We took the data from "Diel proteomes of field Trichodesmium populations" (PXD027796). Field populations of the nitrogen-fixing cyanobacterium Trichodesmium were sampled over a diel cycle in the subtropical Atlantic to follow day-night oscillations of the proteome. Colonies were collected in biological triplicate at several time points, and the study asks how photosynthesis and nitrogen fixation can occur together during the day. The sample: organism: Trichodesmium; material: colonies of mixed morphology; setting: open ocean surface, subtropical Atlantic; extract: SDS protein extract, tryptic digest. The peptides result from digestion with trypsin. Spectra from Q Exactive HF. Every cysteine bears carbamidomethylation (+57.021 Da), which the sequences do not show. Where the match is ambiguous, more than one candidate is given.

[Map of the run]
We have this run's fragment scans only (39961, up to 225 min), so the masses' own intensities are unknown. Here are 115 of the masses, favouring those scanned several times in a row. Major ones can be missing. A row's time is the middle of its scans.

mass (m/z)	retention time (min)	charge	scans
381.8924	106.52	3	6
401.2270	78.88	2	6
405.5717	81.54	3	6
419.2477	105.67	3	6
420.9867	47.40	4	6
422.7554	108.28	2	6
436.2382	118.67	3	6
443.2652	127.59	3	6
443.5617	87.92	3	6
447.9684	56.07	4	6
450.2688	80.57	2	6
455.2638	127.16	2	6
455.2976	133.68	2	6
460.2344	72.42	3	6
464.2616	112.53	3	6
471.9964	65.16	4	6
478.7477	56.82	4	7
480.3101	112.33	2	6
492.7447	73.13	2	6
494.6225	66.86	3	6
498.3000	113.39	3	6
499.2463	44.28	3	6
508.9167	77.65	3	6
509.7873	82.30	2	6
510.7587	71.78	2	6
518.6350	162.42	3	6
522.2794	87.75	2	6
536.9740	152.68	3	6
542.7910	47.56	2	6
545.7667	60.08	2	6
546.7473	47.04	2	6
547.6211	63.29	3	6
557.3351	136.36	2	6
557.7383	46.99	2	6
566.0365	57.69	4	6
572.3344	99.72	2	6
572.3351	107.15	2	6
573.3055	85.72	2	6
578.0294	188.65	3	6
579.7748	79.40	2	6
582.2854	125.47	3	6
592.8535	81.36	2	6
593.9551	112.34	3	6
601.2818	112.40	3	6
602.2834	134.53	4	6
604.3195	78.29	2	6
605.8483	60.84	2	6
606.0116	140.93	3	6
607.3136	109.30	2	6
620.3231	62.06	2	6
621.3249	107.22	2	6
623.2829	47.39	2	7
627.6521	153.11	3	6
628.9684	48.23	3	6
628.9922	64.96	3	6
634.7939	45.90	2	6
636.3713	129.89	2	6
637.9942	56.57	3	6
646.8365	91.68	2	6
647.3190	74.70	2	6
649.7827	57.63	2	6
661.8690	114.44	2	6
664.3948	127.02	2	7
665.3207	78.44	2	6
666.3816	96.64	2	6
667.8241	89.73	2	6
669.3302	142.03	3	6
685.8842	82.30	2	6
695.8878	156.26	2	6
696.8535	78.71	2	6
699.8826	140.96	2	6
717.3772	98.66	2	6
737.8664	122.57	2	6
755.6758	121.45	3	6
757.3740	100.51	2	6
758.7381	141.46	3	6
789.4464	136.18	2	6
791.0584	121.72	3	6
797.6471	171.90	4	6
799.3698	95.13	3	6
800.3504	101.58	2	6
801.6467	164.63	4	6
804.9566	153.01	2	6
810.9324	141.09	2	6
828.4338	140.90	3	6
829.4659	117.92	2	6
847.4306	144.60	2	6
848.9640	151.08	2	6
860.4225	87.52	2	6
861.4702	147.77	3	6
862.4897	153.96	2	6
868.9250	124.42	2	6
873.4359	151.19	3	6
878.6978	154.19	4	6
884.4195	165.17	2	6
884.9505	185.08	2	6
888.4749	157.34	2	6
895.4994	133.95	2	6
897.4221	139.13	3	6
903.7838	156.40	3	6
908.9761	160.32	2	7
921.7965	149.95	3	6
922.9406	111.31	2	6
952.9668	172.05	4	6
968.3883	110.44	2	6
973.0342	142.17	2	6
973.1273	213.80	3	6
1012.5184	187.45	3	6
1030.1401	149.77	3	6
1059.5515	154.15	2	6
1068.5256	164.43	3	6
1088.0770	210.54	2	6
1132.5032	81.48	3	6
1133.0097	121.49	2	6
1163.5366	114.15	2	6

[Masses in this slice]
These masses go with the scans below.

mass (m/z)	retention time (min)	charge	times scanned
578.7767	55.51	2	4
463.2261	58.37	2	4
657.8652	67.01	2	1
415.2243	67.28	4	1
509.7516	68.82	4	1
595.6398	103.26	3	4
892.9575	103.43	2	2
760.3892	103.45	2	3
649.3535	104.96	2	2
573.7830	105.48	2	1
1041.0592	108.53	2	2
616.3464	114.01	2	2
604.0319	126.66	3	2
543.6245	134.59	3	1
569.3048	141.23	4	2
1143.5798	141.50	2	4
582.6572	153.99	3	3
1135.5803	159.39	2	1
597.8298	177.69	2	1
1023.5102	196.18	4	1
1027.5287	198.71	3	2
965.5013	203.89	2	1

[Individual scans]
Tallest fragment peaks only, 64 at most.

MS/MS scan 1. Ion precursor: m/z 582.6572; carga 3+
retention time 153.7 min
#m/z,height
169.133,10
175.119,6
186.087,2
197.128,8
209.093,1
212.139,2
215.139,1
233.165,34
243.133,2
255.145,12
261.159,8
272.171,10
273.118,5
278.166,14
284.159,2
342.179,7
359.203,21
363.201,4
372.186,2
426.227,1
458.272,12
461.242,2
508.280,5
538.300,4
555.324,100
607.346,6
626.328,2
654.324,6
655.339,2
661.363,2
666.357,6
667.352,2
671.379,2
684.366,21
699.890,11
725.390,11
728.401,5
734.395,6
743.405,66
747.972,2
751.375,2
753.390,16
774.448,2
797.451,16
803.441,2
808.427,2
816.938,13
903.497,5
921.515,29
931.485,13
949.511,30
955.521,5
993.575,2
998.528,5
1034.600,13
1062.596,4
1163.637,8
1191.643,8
Matched peaks: int(VP-CO) 169.133; y1 175.119; int(VP) 197.128; a2 215.139; int(FL-CO) 233.165; b2 243.133; y2-NH3 255.145; int(FL) 261.159; y2 272.171; y5^2 278.166; b6-NH3^2 284.159; y4 458.272; int(AEFL) 461.242; y9^2 508.280; y5-NH3 538.300; y5 555.324; y15-NH3^2 808.427; y15^2 816.938; a9 903.497; b9 931.485; y9-NH3 998.528; a11 1163.637; b11 1191.643
Top hit: IEAAKAFAEFLPSVPR [probable]

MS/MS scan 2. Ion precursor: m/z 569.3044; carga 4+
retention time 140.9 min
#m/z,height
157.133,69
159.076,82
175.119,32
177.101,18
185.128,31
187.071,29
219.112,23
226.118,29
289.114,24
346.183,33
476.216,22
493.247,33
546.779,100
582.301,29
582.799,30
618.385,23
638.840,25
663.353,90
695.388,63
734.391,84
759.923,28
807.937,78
Matched peaks: a2 157.133; y1 175.119; b2 185.128; int(FA) 219.112; int(QP) 226.118; int(FAEQ) 476.216; y10^2 546.779; y11^2 582.301; y11^2 13C 582.799; y12^2 638.840; y13^2 695.388; y15^2 807.937
Top hit: ALFAEQPQLIAPGGNAYTSR[Methyl]R [unlikely]

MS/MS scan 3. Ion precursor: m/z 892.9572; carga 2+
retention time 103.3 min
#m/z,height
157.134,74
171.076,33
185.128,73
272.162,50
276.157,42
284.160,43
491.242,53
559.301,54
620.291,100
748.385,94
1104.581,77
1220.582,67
Matched peaks: a2 157.134; b2 185.128; b3 272.162; y2 276.157; y4 491.242; y5 620.291; y6 748.385; y9 1104.581
Top hit: IASFFDDKIKENTEK [confident]

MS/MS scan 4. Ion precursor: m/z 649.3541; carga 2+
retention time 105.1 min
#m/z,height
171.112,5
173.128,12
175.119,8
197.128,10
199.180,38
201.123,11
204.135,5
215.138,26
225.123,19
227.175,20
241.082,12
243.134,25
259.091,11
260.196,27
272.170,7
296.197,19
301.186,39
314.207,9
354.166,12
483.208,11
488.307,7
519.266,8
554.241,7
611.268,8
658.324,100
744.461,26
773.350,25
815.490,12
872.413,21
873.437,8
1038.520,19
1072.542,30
Matched peaks: a2 197.128; b2 225.123; y2 260.196; b3 354.166; b4 483.208; y4 488.307; b5 554.241; b6 611.268; y7 744.461; y8 815.490
Top hit: [Gln->pyro-Glu]-QLEEAGAKVEIK [confident]

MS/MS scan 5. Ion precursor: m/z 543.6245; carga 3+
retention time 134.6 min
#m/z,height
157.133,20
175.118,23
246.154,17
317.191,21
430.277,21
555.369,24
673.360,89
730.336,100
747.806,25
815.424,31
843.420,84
Matched peaks: y1 175.118; y2 246.154; y3 317.191; y4 430.277; y6 673.360; b6 730.336; a7 815.424; b7 843.420
Top hit: VDRETELIENLAAR [confident]

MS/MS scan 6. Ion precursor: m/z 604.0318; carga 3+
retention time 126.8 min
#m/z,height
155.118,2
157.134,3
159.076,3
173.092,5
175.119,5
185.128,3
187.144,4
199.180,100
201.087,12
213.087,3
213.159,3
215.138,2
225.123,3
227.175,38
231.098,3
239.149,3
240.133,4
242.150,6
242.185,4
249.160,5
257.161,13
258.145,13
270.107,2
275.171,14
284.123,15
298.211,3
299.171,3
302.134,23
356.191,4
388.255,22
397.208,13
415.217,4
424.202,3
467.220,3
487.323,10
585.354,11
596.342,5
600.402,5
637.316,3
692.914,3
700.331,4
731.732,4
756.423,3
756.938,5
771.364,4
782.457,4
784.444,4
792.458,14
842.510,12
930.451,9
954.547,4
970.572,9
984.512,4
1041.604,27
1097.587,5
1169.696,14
Matched peaks: int(LA-CO) 157.134; int(AE-CO) 173.092; int(LA) 185.128; int(TL-CO) 187.144; a2 199.180; int(AE) 201.087; int(ET-H2O) 213.087; int(LV) 213.159; int(TL) 215.138; b2 227.175; int(ET) 231.098; int(QL) 242.150; int(LK) 242.185; y2-H2O 257.161; y2-NH3 258.145; y2 275.171; int(AET-H2O) 284.123; b3 298.211; int(GQL) 299.171; int(AET) 302.134; int(GGQL) 356.191; y3 388.255; int(LAET) 415.217; y4 487.323; y11^2 585.354; y5 600.402; y14^2 756.938; y15^2 792.458; y8 842.510; y9 970.572; y10 1041.604; y11 1169.696
Top hit: LLAETLKAQGGQLVLQK [confident]

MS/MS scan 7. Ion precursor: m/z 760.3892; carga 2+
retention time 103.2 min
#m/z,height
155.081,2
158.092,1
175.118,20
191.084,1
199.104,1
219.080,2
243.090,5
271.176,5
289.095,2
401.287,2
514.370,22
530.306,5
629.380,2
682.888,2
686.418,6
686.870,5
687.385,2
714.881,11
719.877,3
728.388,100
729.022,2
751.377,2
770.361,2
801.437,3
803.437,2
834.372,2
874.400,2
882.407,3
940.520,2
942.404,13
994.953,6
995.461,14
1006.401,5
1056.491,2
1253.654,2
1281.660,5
Matched peaks: b2-CH4SO 155.081; y1-NH3 158.092; y1 175.118; a2 191.084; b2 219.080; y2-NH3 271.176; y3 401.287; y4 514.370; y6 686.418; y12^2 686.870; precursor-CH4SO^2 728.388; precursor-H2O^2 751.377; b7-CH4SO 770.361; y7 801.437; y8-NH3 940.520; b9-CH4SO 942.404; b9 1006.401; b12-CH4SO 1281.660
Top hit: M[Oxidation]AACLRDGDIILR [confident]

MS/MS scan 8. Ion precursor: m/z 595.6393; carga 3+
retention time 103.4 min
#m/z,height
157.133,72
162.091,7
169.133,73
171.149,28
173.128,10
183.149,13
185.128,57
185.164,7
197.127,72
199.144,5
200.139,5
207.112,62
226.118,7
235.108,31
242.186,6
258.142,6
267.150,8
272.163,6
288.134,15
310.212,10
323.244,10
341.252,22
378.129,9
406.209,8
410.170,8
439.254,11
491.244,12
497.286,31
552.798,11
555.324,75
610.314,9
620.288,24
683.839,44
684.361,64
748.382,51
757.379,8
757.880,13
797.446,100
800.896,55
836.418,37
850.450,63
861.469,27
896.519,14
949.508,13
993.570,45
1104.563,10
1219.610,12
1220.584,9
Same neutral mass as scan 3, in a different charge state and at about the same time. The peaks in common include that scan's b2, b3, y4, y5 and y6.
Matched peaks: a2 157.133; b2 185.128; y2-H2O 258.142; b3 272.163; int(FDD) 378.129; int(FFD) 410.170; y4 491.244; y9^2 552.798; y10^2 610.314; y5 620.288; y11^2 683.839; y6 748.382; y12^2 757.379; y12^2 13C 757.880; y13^2 800.896; y14^2 836.418; y7 861.469; y10 1219.610
Top hit: IASFFDDKIKENTEK [confident]

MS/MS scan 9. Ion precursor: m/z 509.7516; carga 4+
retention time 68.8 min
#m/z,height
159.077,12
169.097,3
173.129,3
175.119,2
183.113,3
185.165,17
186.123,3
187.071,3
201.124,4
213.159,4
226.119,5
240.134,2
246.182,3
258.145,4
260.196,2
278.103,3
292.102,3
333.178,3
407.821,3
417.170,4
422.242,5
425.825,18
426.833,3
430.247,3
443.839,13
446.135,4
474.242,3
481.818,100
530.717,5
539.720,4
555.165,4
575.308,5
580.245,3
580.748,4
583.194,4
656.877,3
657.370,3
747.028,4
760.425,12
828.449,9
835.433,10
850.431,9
Matched peaks: y2-H2O 258.145; b3 292.102; y3 333.178; b8^2 417.170; y8^2 430.247; b5 446.135; b11-H2O^2 530.717; b11^2 539.720; y5 575.308; b12-H2O^2 580.245; b12-H2O^2 13C 580.748; b6 583.194; y7 760.425; y16-H2O^2 835.433
Top hit: M[Oxidation]SGGD[Dehydrated]HLHSGTVVGKLEGEK [unlikely]; or M[Oxidation]S[Dehydrated]GGDHLHSGTVVGKLEGEK [unlikely]
These differ only in where the modification sits.

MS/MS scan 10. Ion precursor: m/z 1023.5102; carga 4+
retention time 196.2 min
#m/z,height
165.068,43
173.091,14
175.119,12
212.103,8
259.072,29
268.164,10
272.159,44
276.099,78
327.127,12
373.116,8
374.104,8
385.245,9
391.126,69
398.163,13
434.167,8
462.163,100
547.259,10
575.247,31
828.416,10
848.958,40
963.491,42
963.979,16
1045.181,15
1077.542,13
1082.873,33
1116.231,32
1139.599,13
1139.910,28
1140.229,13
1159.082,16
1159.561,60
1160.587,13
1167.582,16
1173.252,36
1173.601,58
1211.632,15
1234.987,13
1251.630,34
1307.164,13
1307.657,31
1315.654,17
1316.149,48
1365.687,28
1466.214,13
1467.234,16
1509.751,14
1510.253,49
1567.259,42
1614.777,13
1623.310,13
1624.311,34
Matched peaks: int(TA) 173.091; y1 175.119; b2-CH4SO 212.103; b2-NH3 259.072; int(TAV) 272.159; b2 276.099; b3-CH4SO 327.127; b3-H2O 373.116; b3-NH3 374.104; int(ITAV) 385.245; b3 391.126; b4-CH4SO 398.163; a4 434.167; b4 462.163; b5 575.247; y15^2 848.958; y17^2 963.491; y19^2 1077.542; y20^2 1159.082; b32^3 1173.252; y22^2 1251.630; y23-NH3^2 1307.164; y23-NH3^2 13C 1307.657; y23^2 1315.654; y23^2 13C 1316.149; y26^2 1466.214; y27^2 1509.751; y27^2 13C 1510.253; y29-NH3^2 1614.777; y29^2 1623.310
Top hit: M[Oxidation]QDAITAVINSSDVQGKYLDNDALGRLSSYFQTGQLR [probable]

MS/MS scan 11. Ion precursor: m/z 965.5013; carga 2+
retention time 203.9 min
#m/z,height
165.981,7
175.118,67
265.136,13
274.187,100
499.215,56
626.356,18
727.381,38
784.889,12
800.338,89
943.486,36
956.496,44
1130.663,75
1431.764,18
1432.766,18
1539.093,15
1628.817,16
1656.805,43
Matched peaks: y1 175.118; y2 274.187; b4 499.215; y14^2 784.889; b7 800.338; precursor-H2O^2 956.496; y10 1130.663; y13 1431.764; y13 13C 1432.766; a15 1628.817; b15 1656.805
Top hit: FTIDVSDFIPVTLGEVR, carrying a sodium ion in place of a proton (+21.982 Da) at an undetermined site [possible]

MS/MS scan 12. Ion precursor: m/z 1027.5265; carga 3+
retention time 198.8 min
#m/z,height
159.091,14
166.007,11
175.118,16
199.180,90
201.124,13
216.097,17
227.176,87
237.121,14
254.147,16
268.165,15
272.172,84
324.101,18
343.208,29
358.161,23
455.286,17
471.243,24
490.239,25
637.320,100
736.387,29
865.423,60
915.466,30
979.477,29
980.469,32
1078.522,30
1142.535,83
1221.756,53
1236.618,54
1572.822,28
Matched peaks: y1 175.118; a2 199.180; int(SQ) 216.097; b2 227.176; y2 272.172; y3 343.208; int(LDE) 358.161; b4 455.286; int(LLDE) 471.243; y4 490.239; y5 637.320; y6 736.387; y7 865.423; y8-CH4SO 915.466; y8 979.477; y9 1142.535; b11 1221.756
Top hit: LLLDEIGLRVVSQATGDGTYNEVFM[Oxidation]APR [probable]

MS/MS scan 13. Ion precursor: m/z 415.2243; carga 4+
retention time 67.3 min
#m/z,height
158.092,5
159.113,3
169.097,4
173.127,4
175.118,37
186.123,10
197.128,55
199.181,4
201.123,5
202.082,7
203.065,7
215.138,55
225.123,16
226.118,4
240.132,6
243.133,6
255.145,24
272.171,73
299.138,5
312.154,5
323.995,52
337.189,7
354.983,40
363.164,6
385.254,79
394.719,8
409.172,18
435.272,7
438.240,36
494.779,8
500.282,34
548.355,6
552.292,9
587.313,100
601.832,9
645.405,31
Matched peaks: no ion series assigned
Top hit: not identified

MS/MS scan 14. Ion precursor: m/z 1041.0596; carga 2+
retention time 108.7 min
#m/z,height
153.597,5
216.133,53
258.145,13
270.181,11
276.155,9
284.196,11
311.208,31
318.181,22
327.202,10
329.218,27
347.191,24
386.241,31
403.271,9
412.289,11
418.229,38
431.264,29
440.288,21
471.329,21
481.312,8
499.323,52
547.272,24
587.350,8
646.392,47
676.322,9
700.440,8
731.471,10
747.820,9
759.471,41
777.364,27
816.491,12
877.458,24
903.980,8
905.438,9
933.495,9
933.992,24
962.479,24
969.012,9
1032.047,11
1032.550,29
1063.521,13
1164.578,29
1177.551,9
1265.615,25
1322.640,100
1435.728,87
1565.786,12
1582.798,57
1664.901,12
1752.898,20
Matched peaks: no ion series assigned
Top hit: none found

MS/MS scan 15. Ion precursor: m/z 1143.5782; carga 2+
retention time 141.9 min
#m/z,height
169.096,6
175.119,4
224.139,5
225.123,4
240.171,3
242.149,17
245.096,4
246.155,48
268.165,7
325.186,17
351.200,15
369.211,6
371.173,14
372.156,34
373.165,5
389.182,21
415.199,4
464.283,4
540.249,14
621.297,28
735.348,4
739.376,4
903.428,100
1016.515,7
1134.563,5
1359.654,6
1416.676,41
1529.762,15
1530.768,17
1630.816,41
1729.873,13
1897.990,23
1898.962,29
Matched peaks: int(PA) 169.096; y1 175.119; b2-H2O 224.139; b2-NH3 225.123; b2 242.149; int(M[Oxidation]P) 245.096; y2 246.155; int(PAV) 268.165; b3-CH4SO 325.186; int(PAVT) 369.211; b3-H2O 371.173; b3-NH3 372.156; b3 389.182; int(M[Oxidation]PAV) 415.199; b5-NH3 540.249; y5 621.297; y6 735.348; b7-H2O 739.376; y8 903.428; y9 1016.515; precursor-H2O^2 1134.563; y12 1359.654; y13 1416.676; y14 1529.762; y14 13C 1530.768; y15 1630.816; y16 1729.873; y18 1897.990
Top hit: QLM[Oxidation]PAVTIGNTQIPANPYDAR [confident]

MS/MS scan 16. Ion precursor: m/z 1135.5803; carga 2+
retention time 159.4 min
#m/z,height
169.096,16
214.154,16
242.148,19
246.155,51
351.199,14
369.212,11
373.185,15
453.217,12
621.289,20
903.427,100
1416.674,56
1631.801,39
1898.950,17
Compared with scan 15, the neutral mass is about 16.00 Da lighter. Shared peaks include scan 15's b2, y2, y5, y8 and y13. Moved by the same mass: scan 15's b3 to 373.185.
Matched peaks: int(PA) 169.096; a2 214.154; b2 242.148; y2 246.155; int(PAVT) 369.212; b3 373.185; b4-NH3 453.217; y5 621.289; y8 903.427; y13 1416.674
Top hit: QLMPAVTIGNTQIPANPYDAR [probable]

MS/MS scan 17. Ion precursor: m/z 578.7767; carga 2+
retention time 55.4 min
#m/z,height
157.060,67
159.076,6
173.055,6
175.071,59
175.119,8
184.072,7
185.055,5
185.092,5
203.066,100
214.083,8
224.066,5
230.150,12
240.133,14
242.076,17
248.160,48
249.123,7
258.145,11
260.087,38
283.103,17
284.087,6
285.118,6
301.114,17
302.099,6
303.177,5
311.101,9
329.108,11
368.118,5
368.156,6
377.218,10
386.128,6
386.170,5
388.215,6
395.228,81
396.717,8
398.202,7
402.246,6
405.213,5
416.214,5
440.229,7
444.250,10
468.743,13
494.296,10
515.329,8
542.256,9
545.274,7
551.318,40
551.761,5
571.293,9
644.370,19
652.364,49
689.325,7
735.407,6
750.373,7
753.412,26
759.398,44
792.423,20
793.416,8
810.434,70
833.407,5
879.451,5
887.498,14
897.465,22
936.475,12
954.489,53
Matched peaks: int(GT) 159.076; int(DG) 173.055; a2 175.071; b2-H2O 185.055; b2 203.066; y2-H2O 230.150; int(TGV-H2O) 240.133; b3-H2O 242.076; y2 248.160; int(FT) 249.123; int(TGV) 258.145; b3 260.087; b4-H2O 329.108; y3-H2O 377.218; b5-H2O 386.128; y3 395.228; y8-H2O^2 396.717; int(TGVF) 405.213; y9-H2O^2 440.229; y10-H2O^2 468.743; y4 494.296; y5 551.318; y6 652.364; y7-H2O 735.407; y7 753.412; y8-H2O 792.423; y8 810.434; y9-H2O 879.451; y9 897.465; y10-H2O 936.475; y10 954.489
Top hit: SDGSGTTGVFTK [confident]

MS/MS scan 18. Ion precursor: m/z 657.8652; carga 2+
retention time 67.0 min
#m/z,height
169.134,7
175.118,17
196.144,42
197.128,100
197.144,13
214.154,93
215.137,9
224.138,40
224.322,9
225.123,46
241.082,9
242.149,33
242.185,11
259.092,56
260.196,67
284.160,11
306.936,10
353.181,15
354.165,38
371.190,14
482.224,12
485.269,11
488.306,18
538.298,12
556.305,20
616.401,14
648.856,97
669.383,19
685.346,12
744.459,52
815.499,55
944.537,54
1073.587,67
Against scan 4, the neutral mass is about 17.02 Da heavier. Recurring here: that scan's y2, y4, y7 and y8. Moved by the same mass: that scan's b2 to 242.149, b3 to 371.190.
Matched peaks: a2 214.154; b2-H2O 224.138; b2-NH3 225.123; int(EE-H2O) 241.082; b2 242.149; y2-H2O 242.185; int(EE) 259.092; y2 260.196; b3-H2O 353.181; b3-NH3 354.165; b3 371.190; b4-H2O 482.224; y4 488.306; y5 616.401; precursor-H2O^2 648.856; y7 744.459; y8 815.499; y9 944.537; y10 1073.587
Top hit: QLEEAGAKVEIK [confident]

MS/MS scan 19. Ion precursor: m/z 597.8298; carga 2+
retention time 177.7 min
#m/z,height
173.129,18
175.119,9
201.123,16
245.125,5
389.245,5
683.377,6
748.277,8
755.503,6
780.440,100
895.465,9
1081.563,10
Matched peaks: a2 173.129; y1 175.119; b2 201.123; y3 389.245; y5 683.377; y6 780.440; y7 895.465; y9 1081.563
Top hit: ISVDPFFLTR [confident]

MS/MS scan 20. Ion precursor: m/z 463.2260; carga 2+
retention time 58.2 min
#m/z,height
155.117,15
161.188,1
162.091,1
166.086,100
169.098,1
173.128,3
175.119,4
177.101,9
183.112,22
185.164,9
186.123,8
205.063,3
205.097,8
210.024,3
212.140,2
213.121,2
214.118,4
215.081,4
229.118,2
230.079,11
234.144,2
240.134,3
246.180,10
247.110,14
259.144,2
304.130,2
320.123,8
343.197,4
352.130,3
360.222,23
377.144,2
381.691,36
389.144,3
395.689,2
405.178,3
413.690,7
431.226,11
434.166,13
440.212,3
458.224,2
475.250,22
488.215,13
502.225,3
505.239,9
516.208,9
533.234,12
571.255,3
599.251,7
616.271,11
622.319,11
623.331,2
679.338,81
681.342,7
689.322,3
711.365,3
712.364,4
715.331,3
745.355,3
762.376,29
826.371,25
Matched peaks: b2-CH4SO 183.112; b3-CH4SO 240.134; y2 246.180; b2 247.110; b3 304.130; int(GFD) 320.123; y3-NH3 343.197; int(M[Oxidation]GF) 352.130; y3 360.222; int(FDN) 377.144; y7-CH4SO^2 381.691; y7-NH3^2 405.178; y7^2 413.690; precursor-CH4SO^2 431.226; int(GFDN) 434.166; y4-NH3 458.224; y4 475.250; b5-CH4SO 502.225; b6-CH4SO 616.271; y5 622.319; y6 679.338; y7-CH4SO 762.376; y7 826.371
Top hit: VM[Oxidation]GFDNVK [confident]

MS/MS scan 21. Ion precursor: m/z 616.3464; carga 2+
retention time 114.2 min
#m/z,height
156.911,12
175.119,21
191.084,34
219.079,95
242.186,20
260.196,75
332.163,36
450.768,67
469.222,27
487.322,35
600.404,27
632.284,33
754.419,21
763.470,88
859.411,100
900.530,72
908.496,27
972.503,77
Matched peaks: a2 191.084; b2 219.079; y2-H2O 242.186; y2 260.196; b3 332.163; y8^2 450.768; b4 469.222; y5 487.322; y6 600.404; b5 632.284; y7 763.470; b8 859.411; y8 900.530; b9-CH4SO 908.496; b9 972.503
Top hit: M[Oxidation]ALHYIGGILK [confident]

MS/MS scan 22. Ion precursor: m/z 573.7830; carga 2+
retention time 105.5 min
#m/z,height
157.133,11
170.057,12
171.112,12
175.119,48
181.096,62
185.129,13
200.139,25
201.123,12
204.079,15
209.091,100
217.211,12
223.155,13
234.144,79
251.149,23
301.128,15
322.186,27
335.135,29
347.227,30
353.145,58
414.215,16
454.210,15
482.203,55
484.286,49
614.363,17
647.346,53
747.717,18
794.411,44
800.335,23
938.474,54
Matched peaks: a2 181.096; int(LS) 201.123; b2 209.091; int(HL-CO) 223.155; y2 234.144; int(HL) 251.149; int(YH) 301.128; b4-H2O 335.135; y3 347.227; b4 353.145; int(YHL) 414.215; b5-H2O 482.203; y4 484.286; y5 647.346; y6 794.411; b7 800.335; y8 938.474
Top hit: [Gln->pyro-Glu]-QPGSFYHLSK [confident]

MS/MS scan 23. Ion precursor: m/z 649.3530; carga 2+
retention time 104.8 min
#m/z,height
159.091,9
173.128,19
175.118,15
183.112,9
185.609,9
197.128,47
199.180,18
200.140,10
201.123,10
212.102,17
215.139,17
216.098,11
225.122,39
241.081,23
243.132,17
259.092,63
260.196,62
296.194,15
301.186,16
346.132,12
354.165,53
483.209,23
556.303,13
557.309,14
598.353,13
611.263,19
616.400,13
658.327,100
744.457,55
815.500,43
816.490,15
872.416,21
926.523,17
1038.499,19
The same precursor as scan 4 and at about the same time. Recurring here: scan 4's b2, b3, b4, b6, y2, y7 and y8.
Matched peaks: a2 197.128; int(AK) 200.140; int(LE-CO) 215.139; b2 225.122; int(EE-H2O) 241.081; int(LE) 243.132; int(EE) 259.092; y2 260.196; b3 354.165; b4 483.209; b6 611.263; y5 616.400; y7 744.457; y8 815.500; y9-H2O 926.523; b10 1038.499
Top hit: [Gln->pyro-Glu]-QLEEAGAKVEIK [confident]

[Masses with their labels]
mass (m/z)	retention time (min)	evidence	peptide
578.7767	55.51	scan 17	SDGSGTTGVFTK
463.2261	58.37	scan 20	VM[Oxidation]GFDNVK
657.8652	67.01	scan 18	QLEEAGAKVEIK
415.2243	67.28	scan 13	not assigned
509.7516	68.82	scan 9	M[Oxidation]SGGD[Dehydrated]HLHSGTVVGKLEGEK (only a guess)
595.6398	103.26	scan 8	IASFFDDKIKENTEK
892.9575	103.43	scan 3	IASFFDDKIKENTEK
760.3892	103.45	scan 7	M[Oxidation]AACLRDGDIILR
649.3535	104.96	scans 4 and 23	[Gln->pyro-Glu]-QLEEAGAKVEIK
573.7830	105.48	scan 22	[Gln->pyro-Glu]-QPGSFYHLSK
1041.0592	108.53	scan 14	not assigned
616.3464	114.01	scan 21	M[Oxidation]ALHYIGGILK
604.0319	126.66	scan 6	LLAETLKAQGGQLVLQK
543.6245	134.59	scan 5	VDRETELIENLAAR
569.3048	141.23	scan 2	ALFAEQPQLIAPGGNAYTSR[Methyl]R (only a guess)
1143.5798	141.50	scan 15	QLM[Oxidation]PAVTIGNTQIPANPYDAR
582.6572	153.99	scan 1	IEAAKAFAEFLPSVPR
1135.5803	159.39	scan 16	QLMPAVTIGNTQIPANPYDAR
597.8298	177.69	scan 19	ISVDPFFLTR
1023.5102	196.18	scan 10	M[Oxidation]QDAITAVINSSDVQGKYLDNDALGRLSSYFQTGQLR
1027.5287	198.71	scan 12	LLLDEIGLRVVSQATGDGTYNEVFM[Oxidation]APR
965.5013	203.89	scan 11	FTIDVSDFIPVTLGEVR and a sodium ion in place of a proton (+21.982 Da), position not fixed by the fragments (only a guess)